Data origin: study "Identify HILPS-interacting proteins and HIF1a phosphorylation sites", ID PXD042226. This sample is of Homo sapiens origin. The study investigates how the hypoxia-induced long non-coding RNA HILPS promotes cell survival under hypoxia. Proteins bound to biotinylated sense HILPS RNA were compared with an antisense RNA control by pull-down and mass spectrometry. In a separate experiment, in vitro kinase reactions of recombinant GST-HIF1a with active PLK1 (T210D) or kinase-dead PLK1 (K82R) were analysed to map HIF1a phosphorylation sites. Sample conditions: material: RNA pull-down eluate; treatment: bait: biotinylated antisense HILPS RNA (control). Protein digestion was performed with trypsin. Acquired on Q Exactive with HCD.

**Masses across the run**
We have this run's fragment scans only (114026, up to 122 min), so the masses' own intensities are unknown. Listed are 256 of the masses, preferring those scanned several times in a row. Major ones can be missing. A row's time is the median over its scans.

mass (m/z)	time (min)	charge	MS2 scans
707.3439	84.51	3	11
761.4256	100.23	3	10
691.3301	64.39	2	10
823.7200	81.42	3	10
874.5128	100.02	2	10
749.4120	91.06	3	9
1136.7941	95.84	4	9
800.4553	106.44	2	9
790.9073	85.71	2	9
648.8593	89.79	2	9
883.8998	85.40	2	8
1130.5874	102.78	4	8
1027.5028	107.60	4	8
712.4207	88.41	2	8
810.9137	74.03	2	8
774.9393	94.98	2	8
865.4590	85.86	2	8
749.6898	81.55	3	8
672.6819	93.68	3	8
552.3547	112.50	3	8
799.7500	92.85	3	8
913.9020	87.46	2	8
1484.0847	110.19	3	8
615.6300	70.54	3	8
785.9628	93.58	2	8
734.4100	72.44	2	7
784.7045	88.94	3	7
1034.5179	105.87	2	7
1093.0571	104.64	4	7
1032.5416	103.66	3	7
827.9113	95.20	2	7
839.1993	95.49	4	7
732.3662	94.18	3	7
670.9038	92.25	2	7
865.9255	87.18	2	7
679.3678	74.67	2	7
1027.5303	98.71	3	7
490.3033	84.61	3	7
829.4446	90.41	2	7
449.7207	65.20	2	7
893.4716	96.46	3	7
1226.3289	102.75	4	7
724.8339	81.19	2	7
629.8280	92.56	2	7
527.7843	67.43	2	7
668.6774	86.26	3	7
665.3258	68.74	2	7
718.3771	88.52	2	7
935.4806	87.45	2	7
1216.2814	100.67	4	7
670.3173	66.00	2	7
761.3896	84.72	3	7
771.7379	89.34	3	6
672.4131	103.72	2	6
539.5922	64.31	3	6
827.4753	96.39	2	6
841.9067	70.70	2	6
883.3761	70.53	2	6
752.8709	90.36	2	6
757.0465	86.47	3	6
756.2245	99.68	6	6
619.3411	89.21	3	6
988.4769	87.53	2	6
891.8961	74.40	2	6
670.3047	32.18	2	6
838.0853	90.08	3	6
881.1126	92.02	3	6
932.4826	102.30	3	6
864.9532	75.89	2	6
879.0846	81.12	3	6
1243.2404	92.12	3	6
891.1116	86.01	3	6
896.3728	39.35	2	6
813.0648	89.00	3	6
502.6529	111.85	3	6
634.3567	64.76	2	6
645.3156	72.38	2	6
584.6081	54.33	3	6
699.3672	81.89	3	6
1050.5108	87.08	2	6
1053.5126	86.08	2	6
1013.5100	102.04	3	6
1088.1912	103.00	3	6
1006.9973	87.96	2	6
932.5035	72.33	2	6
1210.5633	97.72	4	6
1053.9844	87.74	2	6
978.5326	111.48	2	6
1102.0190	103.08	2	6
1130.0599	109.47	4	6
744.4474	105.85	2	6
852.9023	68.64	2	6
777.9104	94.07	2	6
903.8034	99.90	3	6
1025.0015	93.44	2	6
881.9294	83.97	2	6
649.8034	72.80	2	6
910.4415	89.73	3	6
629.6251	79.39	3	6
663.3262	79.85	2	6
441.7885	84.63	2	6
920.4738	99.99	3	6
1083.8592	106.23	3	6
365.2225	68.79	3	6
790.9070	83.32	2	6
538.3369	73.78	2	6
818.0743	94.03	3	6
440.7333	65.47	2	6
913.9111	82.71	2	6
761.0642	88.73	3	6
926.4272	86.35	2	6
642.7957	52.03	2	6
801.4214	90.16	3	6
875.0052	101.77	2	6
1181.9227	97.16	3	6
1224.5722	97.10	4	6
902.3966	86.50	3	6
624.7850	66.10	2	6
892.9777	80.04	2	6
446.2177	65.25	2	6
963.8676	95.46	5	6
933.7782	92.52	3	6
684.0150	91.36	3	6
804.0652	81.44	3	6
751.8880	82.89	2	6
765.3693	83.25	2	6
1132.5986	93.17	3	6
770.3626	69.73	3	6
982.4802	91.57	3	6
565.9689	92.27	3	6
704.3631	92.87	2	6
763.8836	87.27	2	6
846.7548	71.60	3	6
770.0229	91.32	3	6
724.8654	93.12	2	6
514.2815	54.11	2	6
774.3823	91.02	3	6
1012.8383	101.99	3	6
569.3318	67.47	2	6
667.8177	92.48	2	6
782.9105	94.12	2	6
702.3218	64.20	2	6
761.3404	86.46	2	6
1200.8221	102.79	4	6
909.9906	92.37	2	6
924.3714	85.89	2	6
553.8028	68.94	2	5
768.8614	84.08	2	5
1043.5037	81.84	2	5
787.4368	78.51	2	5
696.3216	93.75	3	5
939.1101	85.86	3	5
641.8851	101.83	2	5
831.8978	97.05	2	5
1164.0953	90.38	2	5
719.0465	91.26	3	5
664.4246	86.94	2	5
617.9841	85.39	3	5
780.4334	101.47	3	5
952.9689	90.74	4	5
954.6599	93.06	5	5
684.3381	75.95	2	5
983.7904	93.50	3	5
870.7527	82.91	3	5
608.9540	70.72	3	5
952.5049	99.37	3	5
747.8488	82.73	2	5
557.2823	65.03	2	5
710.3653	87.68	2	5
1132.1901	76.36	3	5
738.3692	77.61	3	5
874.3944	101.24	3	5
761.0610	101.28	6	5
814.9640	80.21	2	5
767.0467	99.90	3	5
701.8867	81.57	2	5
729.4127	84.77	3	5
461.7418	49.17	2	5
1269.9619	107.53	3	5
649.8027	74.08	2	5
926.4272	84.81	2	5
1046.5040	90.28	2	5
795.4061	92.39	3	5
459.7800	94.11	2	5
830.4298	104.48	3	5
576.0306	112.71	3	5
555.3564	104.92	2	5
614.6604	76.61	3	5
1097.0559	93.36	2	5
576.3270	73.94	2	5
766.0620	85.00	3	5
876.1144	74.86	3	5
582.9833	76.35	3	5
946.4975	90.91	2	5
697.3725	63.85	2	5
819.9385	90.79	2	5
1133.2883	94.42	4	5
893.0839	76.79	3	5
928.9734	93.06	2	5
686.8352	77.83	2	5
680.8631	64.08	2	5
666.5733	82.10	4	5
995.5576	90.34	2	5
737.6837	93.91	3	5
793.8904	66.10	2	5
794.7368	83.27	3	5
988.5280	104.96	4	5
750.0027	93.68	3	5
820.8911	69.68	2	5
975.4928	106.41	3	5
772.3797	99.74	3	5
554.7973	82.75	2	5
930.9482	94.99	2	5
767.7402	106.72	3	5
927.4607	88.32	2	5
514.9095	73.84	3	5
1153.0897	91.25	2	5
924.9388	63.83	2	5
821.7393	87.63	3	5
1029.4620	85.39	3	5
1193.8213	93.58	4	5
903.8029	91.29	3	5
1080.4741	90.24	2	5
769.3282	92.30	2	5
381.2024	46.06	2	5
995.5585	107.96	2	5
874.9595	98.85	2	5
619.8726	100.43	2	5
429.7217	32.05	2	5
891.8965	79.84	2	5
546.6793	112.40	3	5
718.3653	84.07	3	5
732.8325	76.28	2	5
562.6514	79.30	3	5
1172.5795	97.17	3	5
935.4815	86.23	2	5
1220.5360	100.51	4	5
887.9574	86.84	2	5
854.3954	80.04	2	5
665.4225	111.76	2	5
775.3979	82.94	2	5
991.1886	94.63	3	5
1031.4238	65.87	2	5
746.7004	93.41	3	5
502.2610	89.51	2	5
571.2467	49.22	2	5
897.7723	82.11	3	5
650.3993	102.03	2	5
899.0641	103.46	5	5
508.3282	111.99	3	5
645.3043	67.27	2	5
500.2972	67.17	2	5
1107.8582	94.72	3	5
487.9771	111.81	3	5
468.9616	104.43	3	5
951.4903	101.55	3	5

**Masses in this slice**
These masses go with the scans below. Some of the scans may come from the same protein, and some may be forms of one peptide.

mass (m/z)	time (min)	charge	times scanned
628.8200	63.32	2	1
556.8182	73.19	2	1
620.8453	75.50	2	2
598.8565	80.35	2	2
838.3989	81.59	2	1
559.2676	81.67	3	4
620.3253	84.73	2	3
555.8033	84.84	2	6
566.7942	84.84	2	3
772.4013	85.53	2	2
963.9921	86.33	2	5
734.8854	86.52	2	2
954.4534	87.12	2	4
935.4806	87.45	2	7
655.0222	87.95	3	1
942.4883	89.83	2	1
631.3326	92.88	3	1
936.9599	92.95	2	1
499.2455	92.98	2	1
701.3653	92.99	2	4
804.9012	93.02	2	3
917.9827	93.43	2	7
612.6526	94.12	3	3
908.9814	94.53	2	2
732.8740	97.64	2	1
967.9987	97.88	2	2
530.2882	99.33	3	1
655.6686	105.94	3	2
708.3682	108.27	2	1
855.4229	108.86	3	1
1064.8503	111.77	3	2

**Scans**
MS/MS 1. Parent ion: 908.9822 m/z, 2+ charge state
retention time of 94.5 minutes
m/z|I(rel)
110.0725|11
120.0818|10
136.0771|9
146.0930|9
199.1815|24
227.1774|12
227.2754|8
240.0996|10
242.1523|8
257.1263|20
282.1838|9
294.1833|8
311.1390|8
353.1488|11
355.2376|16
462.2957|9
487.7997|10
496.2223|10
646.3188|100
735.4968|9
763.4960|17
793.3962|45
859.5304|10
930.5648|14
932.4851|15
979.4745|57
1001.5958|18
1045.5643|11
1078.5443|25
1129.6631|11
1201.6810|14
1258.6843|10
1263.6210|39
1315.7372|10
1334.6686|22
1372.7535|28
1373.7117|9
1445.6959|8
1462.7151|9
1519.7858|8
Best match: IIQQAGQVWFPD(-18.01)SAFK
Chance of being right: 70%
Also possible: IIQQAGQVWFPDS(-18.01)AFK (20%)
The peaks do not settle the modification site.
Fragment assignments under the best match: 120.08 imm F; 199.18 a2+; 227.18 b2+; 242.15 internal IQ; 257.13 internal QQ; 294.18 y2+; 353.15 internal PD(-18.01)SA; 355.24 b3+; 646.32 y6+; 793.40 y7+; 979.47 y8+; 1078.54 y9+; 1263.62 y11+; 1334.67 y12+; 1445.70 y13-NH3+; 1462.72 y13+

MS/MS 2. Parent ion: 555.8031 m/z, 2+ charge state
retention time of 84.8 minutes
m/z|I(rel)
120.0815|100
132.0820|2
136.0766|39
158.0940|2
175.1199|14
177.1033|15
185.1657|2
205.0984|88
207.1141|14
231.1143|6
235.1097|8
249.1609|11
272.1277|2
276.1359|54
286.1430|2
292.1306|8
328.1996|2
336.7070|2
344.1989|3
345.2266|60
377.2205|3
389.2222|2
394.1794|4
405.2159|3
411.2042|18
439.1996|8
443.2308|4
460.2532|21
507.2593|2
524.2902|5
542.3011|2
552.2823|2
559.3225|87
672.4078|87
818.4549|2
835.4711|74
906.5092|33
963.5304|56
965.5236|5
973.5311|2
Best match: FGAYIVDGLR
Chance of being right: 99%
Also possible: none found
Fragment assignments: 120.08 imm F; 136.08 imm Y; 158.09 y1-NH3+; 175.12 y1+; 177.10 a2+; 205.10 b2+; 207.11 internal AY-CO; 235.11 internal AY; 272.13 internal VDG; 276.14 b3+; 286.14 internal DGL; 292.13 internal GAY; 328.20 y3-NH3+; 336.71 y6++; 345.23 y3+; 405.22 internal GAYI; 411.20 a4+; 439.20 b4+; 443.23 y4-NH3+; 460.25 y4+; 524.29 a5+; 542.30 y5-NH3+; 552.28 b5+; 559.32 y5+; 672.41 y6+; 835.47 y7+; 906.51 y8+; 963.53 y9+

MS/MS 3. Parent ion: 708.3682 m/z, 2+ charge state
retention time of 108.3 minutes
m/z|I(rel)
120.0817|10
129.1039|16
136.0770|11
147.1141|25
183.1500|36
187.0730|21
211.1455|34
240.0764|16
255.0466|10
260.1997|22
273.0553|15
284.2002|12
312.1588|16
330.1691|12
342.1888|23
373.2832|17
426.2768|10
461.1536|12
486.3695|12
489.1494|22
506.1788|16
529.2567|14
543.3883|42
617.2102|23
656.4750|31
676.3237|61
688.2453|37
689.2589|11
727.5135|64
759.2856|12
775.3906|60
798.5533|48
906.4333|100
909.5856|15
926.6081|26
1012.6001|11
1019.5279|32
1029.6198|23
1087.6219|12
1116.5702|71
Best match: EGLPLMVFAN(-17.03)WR
Chance of being right: 70%
Also possible: none found
Fragment assignments: 120.08 imm F; 187.07 b2+; 342.19 internal PLM; 529.26 y4+; 676.32 y5+; 775.39 y6+; 906.43 y7+; 1019.53 y8+; 1116.57 y9+

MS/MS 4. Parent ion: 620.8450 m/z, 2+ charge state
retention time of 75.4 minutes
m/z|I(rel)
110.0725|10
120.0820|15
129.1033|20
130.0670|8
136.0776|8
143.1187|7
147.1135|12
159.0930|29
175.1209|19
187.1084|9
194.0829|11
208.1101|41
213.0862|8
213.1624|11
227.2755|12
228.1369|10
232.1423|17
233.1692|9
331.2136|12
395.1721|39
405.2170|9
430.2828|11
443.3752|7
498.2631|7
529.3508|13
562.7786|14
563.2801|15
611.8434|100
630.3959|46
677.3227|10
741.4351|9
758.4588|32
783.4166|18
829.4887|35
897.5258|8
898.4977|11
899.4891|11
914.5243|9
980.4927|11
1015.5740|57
Best match: QPWAQTVVVGR
Chance of being right: 99%
Also possible: none found
Fragment assignments: 159.09 imm W; 175.12 y1+; 208.11 b2-H2O+; 232.14 y2+; 331.21 y3+; 395.17 b3-NH3+; 430.28 y4+; 529.35 y5+; 611.84 parent-H2O++; 630.40 y6+; 741.44 y7-NH3+; 758.46 y7+; 829.49 y8+; 1015.57 y9+

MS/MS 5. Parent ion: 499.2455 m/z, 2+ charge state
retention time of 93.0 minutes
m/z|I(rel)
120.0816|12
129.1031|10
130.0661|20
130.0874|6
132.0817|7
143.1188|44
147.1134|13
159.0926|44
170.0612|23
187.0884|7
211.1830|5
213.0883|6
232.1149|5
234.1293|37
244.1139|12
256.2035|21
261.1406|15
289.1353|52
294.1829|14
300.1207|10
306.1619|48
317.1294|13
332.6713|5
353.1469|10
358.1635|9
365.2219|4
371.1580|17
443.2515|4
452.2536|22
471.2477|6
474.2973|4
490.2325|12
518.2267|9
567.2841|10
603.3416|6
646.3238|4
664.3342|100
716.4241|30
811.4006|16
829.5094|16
Best match: WFPDSAFK
Chance of being right: 99%
Also possible: none found
Fragment assignments: 120.08 imm F; 129.10 y1-H2O+; 130.09 y1-NH3+; 147.11 y1+; 159.09 imm W; 213.09 internal PD; 294.18 y2+; 300.12 internal PDS; 306.16 a2+; 332.67 y6++; 365.22 y3+; 371.16 internal PDSA; 452.25 y4+; 518.23 internal PDSAF; 567.28 y5+; 646.32 y6-H2O+; 664.33 y6+; 811.40 y7+

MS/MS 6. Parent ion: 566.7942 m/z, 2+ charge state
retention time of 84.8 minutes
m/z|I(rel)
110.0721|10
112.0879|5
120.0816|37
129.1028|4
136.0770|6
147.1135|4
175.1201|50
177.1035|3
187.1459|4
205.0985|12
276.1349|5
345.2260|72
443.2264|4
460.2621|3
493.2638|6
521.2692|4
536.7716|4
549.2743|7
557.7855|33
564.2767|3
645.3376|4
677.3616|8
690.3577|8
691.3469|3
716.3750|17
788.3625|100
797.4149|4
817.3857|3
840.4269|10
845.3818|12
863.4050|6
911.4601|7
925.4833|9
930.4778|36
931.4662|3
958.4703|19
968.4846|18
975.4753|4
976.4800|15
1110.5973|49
Against scan 2, the neutral mass is about 21.98 Da heavier. The peaks in common include that scan's b2+, b3+, y1+ and y3+.
Best match: FGAYIVDGLR, carrying a sodium ion in place of a proton (+21.982 Da) at an undetermined site
Chance of being right: 90%
Also possible: none found
Fragment assignments: 112.09 imm R-NH3; 120.08 imm F; 136.08 imm Y; 175.12 y1+; 177.10 a2+; 205.10 b2+; 276.13 b3+; 345.23 y3+; 493.26 y9++; 557.79 parent-H2O++; 564.28 y5-NH3+; 677.36 y6-NH3+; 788.36 b7+; 817.39 a8+; 840.43 y7-NH3+; 845.38 b8+; 911.46 y8-NH3+; 930.48 a9+; 958.47 b9+; 968.48 y9-NH3+

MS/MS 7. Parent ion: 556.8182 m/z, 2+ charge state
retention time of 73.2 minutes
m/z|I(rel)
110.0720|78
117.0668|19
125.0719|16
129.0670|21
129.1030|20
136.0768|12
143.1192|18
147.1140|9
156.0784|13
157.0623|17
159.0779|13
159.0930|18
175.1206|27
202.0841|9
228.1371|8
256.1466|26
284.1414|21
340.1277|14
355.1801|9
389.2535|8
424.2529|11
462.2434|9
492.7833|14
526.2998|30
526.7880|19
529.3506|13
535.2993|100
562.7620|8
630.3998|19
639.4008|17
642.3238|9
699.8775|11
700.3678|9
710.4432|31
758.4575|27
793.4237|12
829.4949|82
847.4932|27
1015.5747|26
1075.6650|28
Relative to scan 4, the neutral mass is about 128.05 Da lighter. Recurring here: that scan's y1+, y5+, y6+, y7+, y8+ and y9+.
Best match: PWAQTVVVGR
Chance of being right: 99%
Also possible: none found
Fragment assignments: 159.09 imm W; 175.12 y1+; 256.15 a2+; 284.14 b2+; 355.18 b3+; 529.35 y5+; 630.40 y6+; 758.46 y7+; 829.49 y8+; 1015.57 y9+

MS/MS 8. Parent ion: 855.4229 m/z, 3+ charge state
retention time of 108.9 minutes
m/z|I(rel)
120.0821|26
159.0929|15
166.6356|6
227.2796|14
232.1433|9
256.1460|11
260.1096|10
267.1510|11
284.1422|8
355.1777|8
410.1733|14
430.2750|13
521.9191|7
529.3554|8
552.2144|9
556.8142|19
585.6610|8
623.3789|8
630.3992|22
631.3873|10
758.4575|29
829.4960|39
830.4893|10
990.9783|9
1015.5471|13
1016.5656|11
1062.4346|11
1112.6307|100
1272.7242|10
Relative to scan 4, the neutral mass is about 1323.57 Da heavier. Recurring here: scan 4's y2+, y4+, y5+, y6+, y7+ and y8+.
Best match: FFDYGSFSEIMQPWAQTVVVGR
Chance of being right: 90%
Also possible: none found
Fragment assignments: 120.08 imm F; 159.09 imm W; 232.14 y2+; 256.15 internal PW-CO; 260.11 internal MQ; 267.15 a2+; 284.14 internal PW; 355.18 internal PWA; 410.17 b3+; 430.28 y4+; 529.36 y5+; 556.81 y10++; 630.40 y6+; 758.46 y7+; 829.50 y8+; 1062.43 b9-H2O+; 1112.63 y10+

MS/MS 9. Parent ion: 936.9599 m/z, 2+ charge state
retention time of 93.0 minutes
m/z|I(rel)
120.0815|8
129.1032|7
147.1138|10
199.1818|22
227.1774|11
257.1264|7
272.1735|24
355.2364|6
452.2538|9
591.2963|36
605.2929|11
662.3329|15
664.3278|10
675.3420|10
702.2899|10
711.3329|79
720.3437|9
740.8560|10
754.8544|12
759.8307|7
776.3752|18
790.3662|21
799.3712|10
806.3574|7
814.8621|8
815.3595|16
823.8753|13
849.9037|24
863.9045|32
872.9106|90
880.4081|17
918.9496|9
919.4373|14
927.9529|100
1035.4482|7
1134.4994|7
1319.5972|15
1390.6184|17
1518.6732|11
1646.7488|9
Best match: IIQQAGQVWFPDSAFK, carrying a potassium ion in place of a proton (+37.956 Da) at an undetermined site
Chance of being right: 90%
Also possible: none found
Fragment assignments: 120.08 imm F; 129.10 y1-H2O+; 147.11 y1+; 199.18 a2+; 227.18 b2+; 257.13 internal QAG; 355.24 b3+; 452.25 y4+; 702.29 y6+; 759.83 y13++; 814.86 y14-H2O++; 815.36 y14-NH3++; 823.88 y14++; 880.41 y15++; 927.95 parent-H2O++; 1035.45 y8+; 1134.50 y9+; 1319.60 y11+; 1390.62 y12+; 1518.67 y13+; 1646.75 y14+

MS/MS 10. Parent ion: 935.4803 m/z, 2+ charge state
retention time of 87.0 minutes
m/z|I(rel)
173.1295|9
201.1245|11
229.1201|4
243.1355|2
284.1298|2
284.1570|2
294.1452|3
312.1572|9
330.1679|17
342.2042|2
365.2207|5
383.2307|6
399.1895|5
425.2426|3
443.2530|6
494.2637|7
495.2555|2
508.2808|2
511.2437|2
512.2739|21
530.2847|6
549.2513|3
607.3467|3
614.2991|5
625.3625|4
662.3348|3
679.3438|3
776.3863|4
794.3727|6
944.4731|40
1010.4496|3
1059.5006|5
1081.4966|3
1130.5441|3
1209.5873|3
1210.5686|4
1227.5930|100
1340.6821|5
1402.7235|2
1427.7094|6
Best match: TVELSIPADPANLDSEAK
Chance of being right: 99%
Also possible: none found
Fragment assignments: 173.13 a2+; 201.12 b2+; 229.12 internal VE; 243.14 internal EL; 312.16 b3-H2O+; 330.17 b3+; 342.20 internal VEL; 425.24 b4-H2O+; 443.25 b4+; 512.27 b5-H2O+; 530.28 b5+; 549.25 y5+; 614.30 y12++; 625.36 b6-H2O+; 662.33 y6+; 776.39 y7+; 944.47 y9+; 1059.50 y10+; 1130.54 y11+; 1209.59 y12-H2O+; 1210.57 y12-NH3+; 1227.59 y12+; 1340.68 y13+; 1427.71 y14+

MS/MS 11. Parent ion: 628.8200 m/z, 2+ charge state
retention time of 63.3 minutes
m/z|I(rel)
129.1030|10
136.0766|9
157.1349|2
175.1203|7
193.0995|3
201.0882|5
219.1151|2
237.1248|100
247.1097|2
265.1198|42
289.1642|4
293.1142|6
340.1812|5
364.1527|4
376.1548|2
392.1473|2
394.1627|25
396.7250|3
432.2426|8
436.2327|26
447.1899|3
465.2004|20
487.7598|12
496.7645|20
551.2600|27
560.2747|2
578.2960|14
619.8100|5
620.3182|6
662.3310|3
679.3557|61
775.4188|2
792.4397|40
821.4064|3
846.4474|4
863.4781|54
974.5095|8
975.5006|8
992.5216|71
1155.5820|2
Best match: TYQ(+0.98)AIKDFNR
Chance of being right: 99%
Also possible: none found
Fragment assignments: 136.08 imm Y; 175.12 y1+; 201.09 internal Q(+0.98)A; 237.12 a2+; 247.11 b2-H2O+; 265.12 b2+; 289.16 y2+; 293.11 internal YQ(+0.98); 340.18 y5++; 364.15 internal YQ(+0.98)A; 376.15 b3-H2O+; 394.16 b3+; 396.73 y6++; 432.24 y7++; 436.23 y3+; 447.19 b4-H2O+; 465.20 b4+; 487.76 y8-H2O++; 496.76 y8++; 551.26 y4+; 560.27 b5-H2O+; 578.30 y9++; 619.81 parent-H2O++; 662.33 y5-NH3+; 679.36 y5+; 775.42 y6-NH3+; 792.44 y6+; 821.41 b7+; 846.45 y7-NH3+; 863.48 y7+; 974.51 y8-H2O+; 975.50 y8-NH3+; 992.52 y8+; 1155.58 y9+

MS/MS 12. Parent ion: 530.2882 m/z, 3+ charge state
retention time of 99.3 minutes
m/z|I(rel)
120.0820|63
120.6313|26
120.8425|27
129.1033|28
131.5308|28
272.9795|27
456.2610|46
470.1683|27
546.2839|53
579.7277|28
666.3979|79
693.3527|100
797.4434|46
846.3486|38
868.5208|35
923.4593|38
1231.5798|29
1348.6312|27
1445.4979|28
Best match: REGLPLMVFANWR
Chance of being right: 90%
Also possible: none found
Fragment assignments: 120.08 imm F; 456.26 b4+; 546.28 y4+; 666.40 b6+; 693.35 y5+; 797.44 b7+; 923.46 y7+

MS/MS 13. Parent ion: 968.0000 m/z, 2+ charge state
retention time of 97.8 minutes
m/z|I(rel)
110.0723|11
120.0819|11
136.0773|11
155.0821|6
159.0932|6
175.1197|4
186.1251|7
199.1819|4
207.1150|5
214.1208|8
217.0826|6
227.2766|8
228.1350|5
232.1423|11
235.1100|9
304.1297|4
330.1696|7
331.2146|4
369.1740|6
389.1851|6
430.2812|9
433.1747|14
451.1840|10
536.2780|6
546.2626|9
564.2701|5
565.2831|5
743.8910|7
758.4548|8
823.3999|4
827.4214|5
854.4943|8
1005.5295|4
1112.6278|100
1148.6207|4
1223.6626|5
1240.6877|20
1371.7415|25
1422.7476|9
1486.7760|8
Against scan 8, the neutral mass is about 629.26 Da lighter. Recurring here: that scan's y2+, y4+, y7+ and y10+.
Best match: SFSEIMQPWAQTVVVGR
Chance of being right: 99%
Also possible: none found
Fragment assignments: 120.08 imm F; 159.09 imm W; 175.12 y1+; 207.12 a2+; 217.08 internal SE; 232.14 y2+; 235.11 b2+; 304.13 b3-H2O+; 330.17 internal SEI; 331.21 y3+; 430.28 y4+; 433.17 b4-H2O+; 451.18 b4+; 536.28 a5+; 546.26 b5-H2O+; 564.27 b5+; 758.45 y7+; 1112.63 y10+; 1223.66 y11-NH3+; 1240.69 y11+; 1371.74 y12+

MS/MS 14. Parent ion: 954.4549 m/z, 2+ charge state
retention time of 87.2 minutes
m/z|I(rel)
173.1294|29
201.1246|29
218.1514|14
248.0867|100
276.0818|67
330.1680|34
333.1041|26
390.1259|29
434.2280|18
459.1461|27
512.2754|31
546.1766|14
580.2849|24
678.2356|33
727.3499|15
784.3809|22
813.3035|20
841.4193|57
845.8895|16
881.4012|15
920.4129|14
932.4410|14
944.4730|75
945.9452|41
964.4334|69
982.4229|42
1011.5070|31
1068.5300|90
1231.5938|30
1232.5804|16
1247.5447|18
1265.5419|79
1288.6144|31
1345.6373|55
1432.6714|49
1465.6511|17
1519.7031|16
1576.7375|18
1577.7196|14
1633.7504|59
Best match: TVELSIPADPANLDSEAK and a potassium ion in place of a proton (+37.956 Da), position not fixed by the fragments
Chance of being right: 40%
Also possible: none found
Fragment assignments: 173.13 a2+; 201.12 b2+; 218.15 y2+; 330.17 b3+; 434.23 y4+; 512.28 b5-H2O+; 845.89 y16-NH3++; 944.47 y9+; 945.95 parent-NH3++; 964.43 b9+; 1247.54 y12-H2O+; 1265.54 y12+; 1465.65 y14+

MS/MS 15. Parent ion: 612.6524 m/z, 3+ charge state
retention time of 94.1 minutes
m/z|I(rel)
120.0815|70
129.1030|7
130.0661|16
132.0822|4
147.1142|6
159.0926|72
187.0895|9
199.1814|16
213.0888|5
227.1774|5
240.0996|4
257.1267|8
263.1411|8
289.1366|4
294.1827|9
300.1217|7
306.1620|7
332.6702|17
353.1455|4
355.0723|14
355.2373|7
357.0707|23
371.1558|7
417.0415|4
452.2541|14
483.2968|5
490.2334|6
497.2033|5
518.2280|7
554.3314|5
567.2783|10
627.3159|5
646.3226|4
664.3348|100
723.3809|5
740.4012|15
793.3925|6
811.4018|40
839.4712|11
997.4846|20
Compared with scan 9, the neutral mass is about 36.97 Da lighter. Shared peaks include that scan's b2+, b3+, y1+ and y4+.
Best match: IIQQAGQ(+0.98)VWFPDSAFK
Chance of being right: 95%
Also possible: none found
Fragment assignments: 120.08 imm F; 129.10 y1-H2O+; 147.11 y1+; 159.09 imm W; 199.18 a2+; 213.09 internal PD; 227.18 b2+; 257.13 internal QQ; 294.18 y2+; 300.12 internal PDS; 332.67 y6++; 355.24 b3+; 371.16 internal PDSA; 452.25 y4+; 483.30 b4+; 490.23 y8-H2O++; 518.23 internal PDSAF; 554.33 b5+; 567.28 y5+; 646.32 y6-H2O+; 664.33 y6+; 723.38 b7-NH3+; 740.40 b7+; 793.39 y7-H2O+; 811.40 y7+; 839.47 b8+; 997.48 y8+

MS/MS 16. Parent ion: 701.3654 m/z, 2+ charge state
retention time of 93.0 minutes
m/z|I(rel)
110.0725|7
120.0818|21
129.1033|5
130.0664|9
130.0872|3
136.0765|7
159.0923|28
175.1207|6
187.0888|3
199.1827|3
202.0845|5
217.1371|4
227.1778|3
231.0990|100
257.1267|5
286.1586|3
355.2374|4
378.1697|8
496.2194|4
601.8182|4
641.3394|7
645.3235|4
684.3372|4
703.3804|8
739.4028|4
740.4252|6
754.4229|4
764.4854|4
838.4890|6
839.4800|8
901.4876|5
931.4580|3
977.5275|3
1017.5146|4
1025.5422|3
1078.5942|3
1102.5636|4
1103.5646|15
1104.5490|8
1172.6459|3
Against scan 9, the neutral mass is about 471.19 Da lighter. The peaks in common include scan 9's b2+ and b3+. Moved by the same mass: that scan's y6+ to 231.10 (y2+ here).
Best match: IIQQAGQVWFPD
Chance of being right: 99%
Also possible: none found
Fragment assignments: 120.08 imm F; 159.09 imm W; 199.18 a2+; 227.18 b2+; 231.10 y2+; 257.13 internal QQ; 286.16 internal VW; 355.24 b3+; 378.17 y3+; 838.49 b8+

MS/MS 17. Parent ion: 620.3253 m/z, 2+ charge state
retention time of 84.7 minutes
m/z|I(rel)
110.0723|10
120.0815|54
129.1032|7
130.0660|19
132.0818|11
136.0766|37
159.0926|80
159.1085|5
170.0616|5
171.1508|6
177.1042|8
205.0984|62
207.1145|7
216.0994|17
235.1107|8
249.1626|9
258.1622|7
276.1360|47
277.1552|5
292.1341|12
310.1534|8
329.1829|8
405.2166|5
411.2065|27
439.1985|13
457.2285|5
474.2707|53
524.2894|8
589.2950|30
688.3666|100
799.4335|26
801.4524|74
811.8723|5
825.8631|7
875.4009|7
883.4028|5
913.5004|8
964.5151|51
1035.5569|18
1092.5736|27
Compared with scan 2, this peptide measures about 129.04 Da heavier. Recurring here: scan 2's b2+, b3+ and b4+. Moved by the same mass: scan 2's y3+ to 474.27 (y4+ here), y4+ to 589.30 (y5+ here), y5+ to 688.37 (y6+ here), y6+ to 801.45 (y7+ here), y7+ to 964.52 (y8+ here).
Best match: FGAYIVDGLRE
Chance of being right: 99%
Also possible: none found
Fragment assignments: 120.08 imm F; 136.08 imm Y; 177.10 a2+; 205.10 b2+; 207.11 internal AY-CO; 235.11 internal AY; 249.16 internal YI-CO; 276.14 b3+; 277.16 internal YI; 405.22 internal GAYI; 411.21 a4+; 439.20 b4+; 474.27 y4+; 589.30 y5+; 688.37 y6+; 801.45 y7+; 964.52 y8+; 1035.56 y9+

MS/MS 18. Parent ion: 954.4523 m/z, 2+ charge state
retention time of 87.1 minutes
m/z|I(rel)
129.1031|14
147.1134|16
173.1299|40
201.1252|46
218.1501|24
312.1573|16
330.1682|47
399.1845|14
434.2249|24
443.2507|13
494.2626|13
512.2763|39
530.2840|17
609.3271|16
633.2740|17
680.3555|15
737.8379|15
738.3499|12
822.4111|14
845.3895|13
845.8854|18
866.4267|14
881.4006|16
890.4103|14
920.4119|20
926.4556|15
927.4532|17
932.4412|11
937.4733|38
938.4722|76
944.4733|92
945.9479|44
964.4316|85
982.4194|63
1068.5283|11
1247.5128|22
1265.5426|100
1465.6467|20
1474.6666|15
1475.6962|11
Compared with scan 10, the neutral mass is about 37.94 Da heavier. Recurring here: scan 10's b2+, b3+, b4+, b5+ and y9+. Moved by the same mass, divided by the ion's charge: scan 10's y12+ to 1265.54, y12++ to 633.27, y14+ to 1465.65.
Best match: TVELSIPADPANLDSEAK with a calcium ion in place of two protons (+37.947 Da) (unlocalised)
Chance of being right: 90%
Also possible: none found
Fragment assignments: 129.10 y1-H2O+; 147.11 y1+; 173.13 a2+; 201.13 b2+; 218.15 y2+; 312.16 b3-H2O+; 330.17 b3+; 434.22 y4+; 443.25 b4+; 512.28 b5-H2O+; 530.28 b5+; 633.27 y12++; 845.39 y16-H2O++; 845.89 y16-NH3++; 926.46 y9-H2O+; 927.45 y9-NH3+; 944.47 y9+; 945.95 parent-NH3++; 964.43 b9+; 1247.51 y12-H2O+; 1265.54 y12+; 1465.65 y14+; 1474.67 b14+

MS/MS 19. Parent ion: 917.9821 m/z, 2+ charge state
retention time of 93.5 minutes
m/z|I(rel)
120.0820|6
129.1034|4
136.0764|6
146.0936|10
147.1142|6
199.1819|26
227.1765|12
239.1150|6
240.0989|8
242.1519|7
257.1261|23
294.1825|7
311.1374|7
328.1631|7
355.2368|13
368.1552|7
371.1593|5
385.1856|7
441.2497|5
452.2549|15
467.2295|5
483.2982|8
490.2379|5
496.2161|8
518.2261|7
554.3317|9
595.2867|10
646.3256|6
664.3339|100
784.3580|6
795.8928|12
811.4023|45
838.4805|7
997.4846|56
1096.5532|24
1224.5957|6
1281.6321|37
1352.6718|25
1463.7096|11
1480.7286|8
Against scan 15, the neutral mass is about 0.99 Da lighter. Shared peaks include that scan's b4+, b5+, y1+, y2+, y4+, y6+, y7+ and y8+. Moved by the same mass: scan 15's b8+ to 838.48.
Best match: IIQQAGQVWFPDSAFK
Chance of being right: 99%
Also possible: none found
Fragment assignments: 120.08 imm F; 129.10 y1-H2O+; 147.11 y1+; 199.18 a2+; 227.18 b2+; 242.15 internal IQ; 257.13 internal QQ; 294.18 y2+; 328.16 internal QQA; 355.24 b3+; 371.16 internal PDSA; 385.19 internal QQAG; 441.25 internal IQQA; 452.25 y4+; 483.30 b4+; 490.24 y8-H2O++; 518.23 internal PDSAF; 554.33 b5+; 646.33 y6-H2O+; 664.33 y6+; 795.89 y14-H2O++; 811.40 y7+; 838.48 b8+; 997.48 y8+; 1096.55 y9+; 1281.63 y11+; 1352.67 y12+; 1463.71 y13-NH3+; 1480.73 y13+

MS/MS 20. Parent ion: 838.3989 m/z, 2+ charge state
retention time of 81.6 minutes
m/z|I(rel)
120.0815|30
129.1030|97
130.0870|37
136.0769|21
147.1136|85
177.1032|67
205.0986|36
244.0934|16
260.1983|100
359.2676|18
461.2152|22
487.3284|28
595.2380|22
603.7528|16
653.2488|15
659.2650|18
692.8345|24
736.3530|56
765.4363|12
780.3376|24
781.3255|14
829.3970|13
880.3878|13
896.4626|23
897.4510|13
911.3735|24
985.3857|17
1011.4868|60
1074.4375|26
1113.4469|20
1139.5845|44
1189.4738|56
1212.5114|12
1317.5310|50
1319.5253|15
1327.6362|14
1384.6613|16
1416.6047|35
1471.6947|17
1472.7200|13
Best match: GFSGGMKDMYDQVLK
Chance of being right: 99%
Also possible: none found
Fragment assignments: 120.08 imm F; 129.10 y1-H2O+; 130.09 y1-NH3+; 136.08 imm Y; 147.11 y1+; 177.10 a2+; 205.10 b2+; 244.09 internal DQ; 260.20 y2+; 359.27 y3+; 487.33 y4+; 595.24 b11++; 659.27 b12++; 692.83 y12++; 736.35 y13++; 780.34 b8+; 829.40 parent-H2O++; 896.46 y7+; 911.37 b9+; 1011.49 y8+; 1074.44 b10+; 1139.58 y9+; 1189.47 b11+; 1317.53 b12+; 1327.64 y11+; 1384.66 y12+; 1416.60 b13+; 1471.69 y13+

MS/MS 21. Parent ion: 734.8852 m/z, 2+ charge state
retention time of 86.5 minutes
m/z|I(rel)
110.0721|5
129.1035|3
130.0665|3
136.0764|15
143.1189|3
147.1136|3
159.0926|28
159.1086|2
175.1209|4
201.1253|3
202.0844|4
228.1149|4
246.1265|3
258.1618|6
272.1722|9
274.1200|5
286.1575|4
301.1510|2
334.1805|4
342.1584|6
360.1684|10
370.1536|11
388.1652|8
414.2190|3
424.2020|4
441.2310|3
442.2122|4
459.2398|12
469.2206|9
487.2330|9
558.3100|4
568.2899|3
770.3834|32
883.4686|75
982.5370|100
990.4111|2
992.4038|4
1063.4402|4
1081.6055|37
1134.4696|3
Best match: GGSWVVID(-18.01)SSINPR
Chance of being right: 55%
Also possible: GGSWVVIDSS(-18.01)INPR (15%); GGSWVVIDS(-18.01)SINPR (15%)
The peaks do not settle the modification site.
Fragment assignments under the best match: 159.09 imm W; 175.12 y1+; 201.13 internal SI; 202.08 b3+; 246.13 internal SW-CO; 258.16 internal WV-CO; 272.17 y2+; 274.12 internal SW; 286.16 internal WV; 360.17 a4+; 370.15 b4-H2O+; 388.17 b4+; 459.24 a5+; 469.22 b5-H2O+; 487.23 b5+; 568.29 b6-H2O+; 770.38 y7+; 883.47 y8+; 982.54 y9+; 1081.61 y10+

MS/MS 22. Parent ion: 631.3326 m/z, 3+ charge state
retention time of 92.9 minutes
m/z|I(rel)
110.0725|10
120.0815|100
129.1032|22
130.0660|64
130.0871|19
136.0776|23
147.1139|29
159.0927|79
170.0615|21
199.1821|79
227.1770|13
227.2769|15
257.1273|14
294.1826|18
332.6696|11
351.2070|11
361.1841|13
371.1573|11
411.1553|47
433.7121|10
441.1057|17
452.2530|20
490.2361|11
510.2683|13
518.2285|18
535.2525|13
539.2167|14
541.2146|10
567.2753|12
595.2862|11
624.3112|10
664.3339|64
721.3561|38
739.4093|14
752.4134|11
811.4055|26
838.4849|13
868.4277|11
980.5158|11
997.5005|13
Relative to scan 19, this peptide measures about 57.03 Da heavier. The peaks in common include that scan's b2+, b8+, y1+, y2+ and y4+. Moved by the same mass: that scan's y6+ to 721.36, y7+ to 868.43.
Best match: IIQQAGQVWFPD(+57.02)SAFK
Chance of being right: 60%
Also possible: none found
Fragment assignments: 120.08 imm F; 129.10 y1-H2O+; 130.09 y1-NH3+; 147.11 y1+; 159.09 imm W; 199.18 a2+; 227.18 b2+; 257.13 internal QQ; 294.18 y2+; 361.18 y6++; 452.25 y4+; 721.36 y6+; 739.41 b7+; 838.48 b8+; 868.43 y7+

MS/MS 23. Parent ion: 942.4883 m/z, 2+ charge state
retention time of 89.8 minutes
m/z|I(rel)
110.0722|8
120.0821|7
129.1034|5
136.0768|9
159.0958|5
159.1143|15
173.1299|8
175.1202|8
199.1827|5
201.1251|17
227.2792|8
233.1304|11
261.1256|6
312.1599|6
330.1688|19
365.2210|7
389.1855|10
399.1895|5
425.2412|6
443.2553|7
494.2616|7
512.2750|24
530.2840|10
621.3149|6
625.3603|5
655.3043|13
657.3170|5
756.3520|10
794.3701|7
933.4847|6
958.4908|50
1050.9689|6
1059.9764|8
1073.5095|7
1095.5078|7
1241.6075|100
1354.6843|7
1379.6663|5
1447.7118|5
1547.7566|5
Best match: no reliable match

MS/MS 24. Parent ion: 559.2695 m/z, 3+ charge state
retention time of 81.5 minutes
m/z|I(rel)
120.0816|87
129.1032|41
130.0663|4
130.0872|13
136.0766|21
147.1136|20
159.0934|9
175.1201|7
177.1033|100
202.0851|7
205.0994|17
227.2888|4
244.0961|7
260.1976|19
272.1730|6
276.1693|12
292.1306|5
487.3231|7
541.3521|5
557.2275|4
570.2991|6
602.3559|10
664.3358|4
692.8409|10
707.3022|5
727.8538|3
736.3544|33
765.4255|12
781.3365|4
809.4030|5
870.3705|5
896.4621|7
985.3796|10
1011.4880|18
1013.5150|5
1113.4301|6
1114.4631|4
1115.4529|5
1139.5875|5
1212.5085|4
The same neutral mass as scan 20, in a different charge state and at about the same time. Shared peaks include that scan's y1+, y2+, y4+, y7+, y8+, y9+, y12++ and y13++.
Best match: GFSGGMKDMYDQVLK
Chance of being right: 99%
Also possible: none found
Fragment assignments: 120.08 imm F; 129.10 y1-H2O+; 130.09 y1-NH3+; 136.08 imm Y; 147.11 y1+; 177.10 a2+; 202.09 internal SGG; 205.10 b2+; 244.10 internal DQ; 260.20 y2+; 292.13 b3+; 487.32 y4+; 570.30 y9++; 602.36 y5+; 664.34 y11++; 692.84 y12++; 727.85 y13-NH3++; 736.35 y13++; 765.43 y6+; 896.46 y7+; 1011.49 y8+; 1139.59 y9+

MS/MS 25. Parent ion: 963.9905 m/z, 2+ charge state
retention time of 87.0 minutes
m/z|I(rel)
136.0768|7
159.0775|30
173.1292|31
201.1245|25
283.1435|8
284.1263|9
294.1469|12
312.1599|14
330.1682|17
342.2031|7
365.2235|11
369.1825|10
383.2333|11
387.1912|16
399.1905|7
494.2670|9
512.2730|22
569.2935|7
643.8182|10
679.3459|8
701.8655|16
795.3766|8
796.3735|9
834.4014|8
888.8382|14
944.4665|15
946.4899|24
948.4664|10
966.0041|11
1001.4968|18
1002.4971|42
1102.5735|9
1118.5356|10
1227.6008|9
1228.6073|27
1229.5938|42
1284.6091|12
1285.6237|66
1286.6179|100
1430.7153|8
Best match: TVELSIPAD(+57.02)PANLDSEAK
Chance of being right: 30%
Also possible: none found
Fragment assignments: 173.13 a2+; 201.12 b2+; 312.16 b3-H2O+; 330.17 b3+; 512.27 b5-H2O+; 944.47 y9+; 1284.61 y12+

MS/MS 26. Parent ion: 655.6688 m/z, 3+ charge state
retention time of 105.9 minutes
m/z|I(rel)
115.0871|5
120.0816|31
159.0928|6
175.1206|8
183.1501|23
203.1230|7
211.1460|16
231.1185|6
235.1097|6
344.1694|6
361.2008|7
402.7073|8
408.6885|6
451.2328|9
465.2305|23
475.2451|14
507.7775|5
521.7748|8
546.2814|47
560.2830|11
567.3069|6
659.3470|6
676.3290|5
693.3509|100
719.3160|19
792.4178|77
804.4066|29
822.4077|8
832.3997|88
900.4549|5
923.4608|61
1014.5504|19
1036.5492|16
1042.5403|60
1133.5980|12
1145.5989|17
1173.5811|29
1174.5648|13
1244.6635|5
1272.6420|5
Compared with scan 12, the neutral mass is about 376.14 Da heavier. Recurring here: scan 12's y4+, y5+ and y7+. Shifted by that mass: scan 12's b4+ to 832.40 (b7+ here), b6+ to 1042.54 (b9+ here), b7+ to 1173.58 (b10+ here).
Best match: DFNREGLPLMVFANWR
Chance of being right: 99%
Also possible: none found
Fragment assignments: 120.08 imm F; 159.09 imm W; 175.12 y1+; 183.15 internal LP-CO; 203.12 internal MV-CO; 211.15 internal LP; 231.12 internal MV; 235.11 a2+; 361.20 y2+; 465.23 b8++; 475.25 y3+; 521.77 b9++; 546.28 y4+; 567.31 y9++; 676.33 y5-NH3+; 693.35 y5+; 719.32 b6+; 792.42 y6+; 804.41 a7+; 832.40 b7+; 923.46 y7+; 1014.55 a9+; 1036.55 y8+; 1042.54 b9+; 1133.60 y9+; 1173.58 b10+; 1272.64 b11+

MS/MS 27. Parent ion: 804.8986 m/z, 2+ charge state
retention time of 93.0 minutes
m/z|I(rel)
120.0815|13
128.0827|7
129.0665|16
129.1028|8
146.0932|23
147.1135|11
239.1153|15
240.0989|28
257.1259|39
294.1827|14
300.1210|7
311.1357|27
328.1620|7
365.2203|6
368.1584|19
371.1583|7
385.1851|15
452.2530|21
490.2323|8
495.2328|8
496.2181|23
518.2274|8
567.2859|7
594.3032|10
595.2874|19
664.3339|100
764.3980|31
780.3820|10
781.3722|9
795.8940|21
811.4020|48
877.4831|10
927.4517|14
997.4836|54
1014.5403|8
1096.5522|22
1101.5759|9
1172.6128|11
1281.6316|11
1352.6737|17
Against scan 19, this peptide measures about 226.17 Da lighter. The peaks in common include scan 19's y2+, y4+, y6+, y7+, y8+, y9+, y11+ and y12+. Moved by the same mass: scan 19's b4+ to 257.13 (b2+ here), b5+ to 328.16 (b3+ here).
Best match: QQAGQVWFPDSAFK
Chance of being right: 99%
Also possible: none found
Fragment assignments: 120.08 imm F; 129.07 internal AG; 129.10 y1-H2O+; 147.11 y1+; 239.12 b2-H2O+; 240.10 b2-NH3+; 257.13 b2+; 294.18 y2+; 300.12 internal PDS; 311.14 b3-NH3+; 328.16 b3+; 365.22 y3+; 368.16 b4-NH3+; 371.16 internal PDSA; 385.19 b4+; 452.25 y4+; 495.23 b5-H2O+; 496.22 b5-NH3+; 518.23 internal PDSAF; 567.29 y5+; 594.30 b6-H2O+; 595.29 b6-NH3+; 664.33 y6+; 780.38 b7-H2O+; 781.37 b7-NH3+; 795.89 parent-H2O++; 811.40 y7+; 927.45 b8-H2O+; 997.48 y8+; 1096.55 y9+; 1281.63 y11+; 1352.67 y12+

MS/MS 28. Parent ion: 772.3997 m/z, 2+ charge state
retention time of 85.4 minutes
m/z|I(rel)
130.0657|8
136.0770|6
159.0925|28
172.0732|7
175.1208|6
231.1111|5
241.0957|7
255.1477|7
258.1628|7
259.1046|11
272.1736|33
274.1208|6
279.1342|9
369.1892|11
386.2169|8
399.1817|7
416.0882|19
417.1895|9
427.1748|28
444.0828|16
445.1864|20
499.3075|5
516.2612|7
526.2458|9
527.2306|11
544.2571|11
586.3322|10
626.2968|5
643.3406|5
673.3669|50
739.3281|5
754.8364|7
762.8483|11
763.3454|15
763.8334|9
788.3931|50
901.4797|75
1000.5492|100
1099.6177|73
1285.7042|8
Best match: (+57.02)-GGSWVVIDSSINPR
Chance of being right: 45%
Also possible: none found
Fragment assignments: 159.09 imm W; 172.07 b2+; 175.12 y1+; 231.11 a3+; 241.10 b3-H2O+; 255.15 y2-NH3+; 259.10 b3+; 272.17 y2+; 274.12 internal SW; 369.19 y3-NH3+; 386.22 y3+; 417.19 a4+; 427.17 b4-H2O+; 445.19 b4+; 499.31 y4+; 516.26 a5+; 526.25 b5-H2O+; 544.26 b5+; 586.33 y5+; 673.37 y6+; 788.39 y7+; 901.48 y8+; 1000.55 y9+; 1099.62 y10+; 1285.70 y11+

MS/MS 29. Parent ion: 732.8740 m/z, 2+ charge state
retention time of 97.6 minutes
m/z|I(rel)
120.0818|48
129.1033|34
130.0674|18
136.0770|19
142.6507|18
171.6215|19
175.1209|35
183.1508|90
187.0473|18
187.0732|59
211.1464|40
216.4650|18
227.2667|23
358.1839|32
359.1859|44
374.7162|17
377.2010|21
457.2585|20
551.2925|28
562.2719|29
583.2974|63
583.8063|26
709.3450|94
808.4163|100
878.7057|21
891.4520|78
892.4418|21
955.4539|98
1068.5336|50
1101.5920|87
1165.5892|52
Best match: EGLPLM(+15.99)VFANW(+15.99)R
Chance of being right: 75%
Also possible: none found
Fragment assignments: 120.08 imm F; 175.12 y1+; 183.15 internal LP-CO; 187.07 b2+; 211.15 internal LP; 358.18 internal PLM(+15.99); 359.19 y2-H2O+; 377.20 y2+; 562.27 y4+; 583.30 y9++; 709.35 y5+; 808.42 y6+; 891.45 y7-CH4SO+; 955.45 y7+; 1068.53 y8+; 1101.59 y9-CH4SO+; 1165.59 y9+

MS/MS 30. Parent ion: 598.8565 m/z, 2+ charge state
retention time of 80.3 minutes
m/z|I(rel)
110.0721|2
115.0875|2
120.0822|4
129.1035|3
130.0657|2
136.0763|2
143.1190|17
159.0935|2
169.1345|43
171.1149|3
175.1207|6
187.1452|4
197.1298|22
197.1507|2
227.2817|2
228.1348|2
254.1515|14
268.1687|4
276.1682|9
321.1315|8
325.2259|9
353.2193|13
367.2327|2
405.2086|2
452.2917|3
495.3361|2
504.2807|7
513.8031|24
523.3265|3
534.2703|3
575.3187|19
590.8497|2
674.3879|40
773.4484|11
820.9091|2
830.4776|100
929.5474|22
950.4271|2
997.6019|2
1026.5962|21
Best match: GIPVGVVAVETR
Chance of being right: 99%
Also possible: none found
Fragment assignments: 143.12 a2+; 169.13 internal PV-CO; 171.11 b2+; 175.12 y1+; 197.13 internal PV; 254.15 internal PVG; 268.17 b3+; 276.17 y2+; 353.22 internal PVGV; 367.23 b4+; 405.21 y3+; 452.29 internal PVGVV; 504.28 y4+; 513.80 y10++; 523.33 b6+; 575.32 y5+; 674.39 y6+; 773.45 y7+; 830.48 y8+; 929.55 y9+; 1026.60 y10+

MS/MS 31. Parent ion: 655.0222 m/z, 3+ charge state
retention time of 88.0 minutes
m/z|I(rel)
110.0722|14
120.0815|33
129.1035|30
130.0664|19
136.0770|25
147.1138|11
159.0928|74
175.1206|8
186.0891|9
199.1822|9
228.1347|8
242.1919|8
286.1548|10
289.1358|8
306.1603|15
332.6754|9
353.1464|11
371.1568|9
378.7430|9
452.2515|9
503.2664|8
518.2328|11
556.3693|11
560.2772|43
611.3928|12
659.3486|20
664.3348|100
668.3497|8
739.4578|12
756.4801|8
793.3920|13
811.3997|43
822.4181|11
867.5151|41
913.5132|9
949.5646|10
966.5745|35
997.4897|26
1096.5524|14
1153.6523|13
Relative to scan 19, the neutral mass is about 128.10 Da heavier. The peaks in common include that scan's y1+, y4+, y6+, y7+, y8+ and y9+. Moved by the same mass: scan 19's b4+ to 611.39 (b5+ here), b8+ to 966.57 (b9+ here).
Best match: KIIQQAGQVWFPDSAFK
Chance of being right: 99%
Also possible: none found
Fragment assignments: 120.08 imm F; 129.10 y1-H2O+; 147.11 y1+; 159.09 imm W; 186.09 internal GQ; 228.13 internal QV; 242.19 b2+; 286.15 internal VW; 332.68 y6++; 371.16 internal PDSA; 452.25 y4+; 611.39 b5+; 664.33 y6+; 739.46 b7+; 793.39 y7-H2O+; 811.40 y7+; 867.52 b8+; 949.56 b9-NH3+; 966.57 b9+; 997.49 y8+; 1096.55 y9+

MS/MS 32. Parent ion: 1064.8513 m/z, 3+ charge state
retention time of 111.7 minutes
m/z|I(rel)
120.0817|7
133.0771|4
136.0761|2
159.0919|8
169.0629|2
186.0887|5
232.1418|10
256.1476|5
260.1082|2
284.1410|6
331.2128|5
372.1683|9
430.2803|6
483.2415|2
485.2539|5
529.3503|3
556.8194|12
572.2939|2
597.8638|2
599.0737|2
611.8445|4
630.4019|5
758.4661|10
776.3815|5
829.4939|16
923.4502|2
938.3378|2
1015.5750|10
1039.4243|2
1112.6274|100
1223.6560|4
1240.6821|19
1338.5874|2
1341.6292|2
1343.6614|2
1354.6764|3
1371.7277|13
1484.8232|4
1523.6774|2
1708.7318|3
Compared with scan 8, this peptide measures about 628.29 Da heavier. Recurring here: that scan's y2+, y4+, y5+, y6+, y7+, y8+, y10+ and y10++.
Best match: GQWLSGFFDYGSFSEIMQPWAQTVVVGR
Chance of being right: 99%
Also possible: none found
Fragment assignments: 120.08 imm F; 136.08 imm Y; 159.09 imm W; 169.06 b2-NH3+; 186.09 b2+; 232.14 y2+; 256.15 internal PW-CO; 260.11 internal MQ; 284.14 internal PW; 331.21 y3+; 372.17 b3+; 430.28 y4+; 483.24 internal QPWA; 485.25 b4+; 529.35 y5+; 556.82 y10++; 572.29 b5+; 611.84 y11-H2O++; 630.40 y6+; 758.47 y7+; 776.38 b7+; 829.49 y8+; 923.45 b8+; 1015.58 y9+; 1112.63 y10+; 1223.66 y11-NH3+; 1240.68 y11+; 1371.73 y12+; 1484.82 y13+; 1708.73 b15+

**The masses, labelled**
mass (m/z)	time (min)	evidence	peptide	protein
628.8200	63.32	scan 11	TYQ(+0.98)AIKDFNR	ACACA
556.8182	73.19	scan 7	PWAQTVVVGR	ACACA
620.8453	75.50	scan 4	QPWAQTVVVGR	ACACA
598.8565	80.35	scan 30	GIPVGVVAVETR	ACACA
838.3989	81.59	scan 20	GFSGGMKDMYDQVLK	ACACA (or a close relative)
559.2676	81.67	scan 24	GFSGGMKDMYDQVLK	ACACA (or a close relative)
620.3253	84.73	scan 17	FGAYIVDGLRE	ACACA
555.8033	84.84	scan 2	FGAYIVDGLR	ACACA (or a close relative)
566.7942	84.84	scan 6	FGAYIVDGLR, carrying a sodium ion in place of a proton (+21.982 Da) at an undetermined site	ACACA (or a close relative)
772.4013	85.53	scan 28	(+57.02)-GGSWVVIDSSINPR (only a guess)	ACACA, if the peptide is right
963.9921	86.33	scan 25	TVELSIPAD(+57.02)PANLDSEAK (only a guess)	ACACA, if the peptide is right
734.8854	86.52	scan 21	GGSWVVID(-18.01)SSINPR (site uncertain)	ACACA
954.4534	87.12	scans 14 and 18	TVELSIPADPANLDSEAK with a calcium ion in place of two protons (+37.947 Da) (unlocalised)	ACACA
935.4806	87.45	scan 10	TVELSIPADPANLDSEAK	ACACA
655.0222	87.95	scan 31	KIIQQAGQVWFPDSAFK	ACACA
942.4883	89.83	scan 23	not assigned	-
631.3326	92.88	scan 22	IIQQAGQVWFPD(+57.02)SAFK (uncertain)	ACACA, if the peptide is right
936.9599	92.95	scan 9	IIQQAGQVWFPDSAFK plus a potassium ion in place of a proton (+37.956 Da), site not determined	ACACA
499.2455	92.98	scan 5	WFPDSAFK	ACACA
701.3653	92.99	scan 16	IIQQAGQVWFPD	ACACA (or a close relative)
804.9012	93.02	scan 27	QQAGQVWFPDSAFK	ACACA
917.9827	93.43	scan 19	IIQQAGQVWFPDSAFK	ACACA
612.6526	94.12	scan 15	IIQQAGQ(+0.98)VWFPDSAFK	ACACA
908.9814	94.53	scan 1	IIQQAGQVWFPD(-18.01)SAFK (site uncertain)	ACACA
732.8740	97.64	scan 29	EGLPLM(+15.99)VFANW(+15.99)R (uncertain)	ACACA, if the peptide is right
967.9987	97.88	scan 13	SFSEIMQPWAQTVVVGR	ACACA
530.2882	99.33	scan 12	REGLPLMVFANWR	ACACA
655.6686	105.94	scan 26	DFNREGLPLMVFANWR	ACACA
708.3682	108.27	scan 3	EGLPLMVFAN(-17.03)WR (uncertain)	ACACA, if the peptide is right
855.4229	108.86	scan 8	FFDYGSFSEIMQPWAQTVVVGR	ACACA
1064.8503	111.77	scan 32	GQWLSGFFDYGSFSEIMQPWAQTVVVGR	ACACA

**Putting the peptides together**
- Scans 1, 2, 4, 5, 6, 7, 8, 9, 10, 11, 12, 13, 15, 16, 17, 18, 19, 20, 21, 24, 26, 27, 30, 31 and 32: 19 peptides of Acetyl-CoA carboxylase 1 (ACACA, Q13085). These scans cover residues 1948-1975, 1980-2073 and 2090-2103 of its 2346 residues. 3 of the peptides could also come from a close relative. Scans 3, 14, 22, 25, 28 and 29 may belong here too.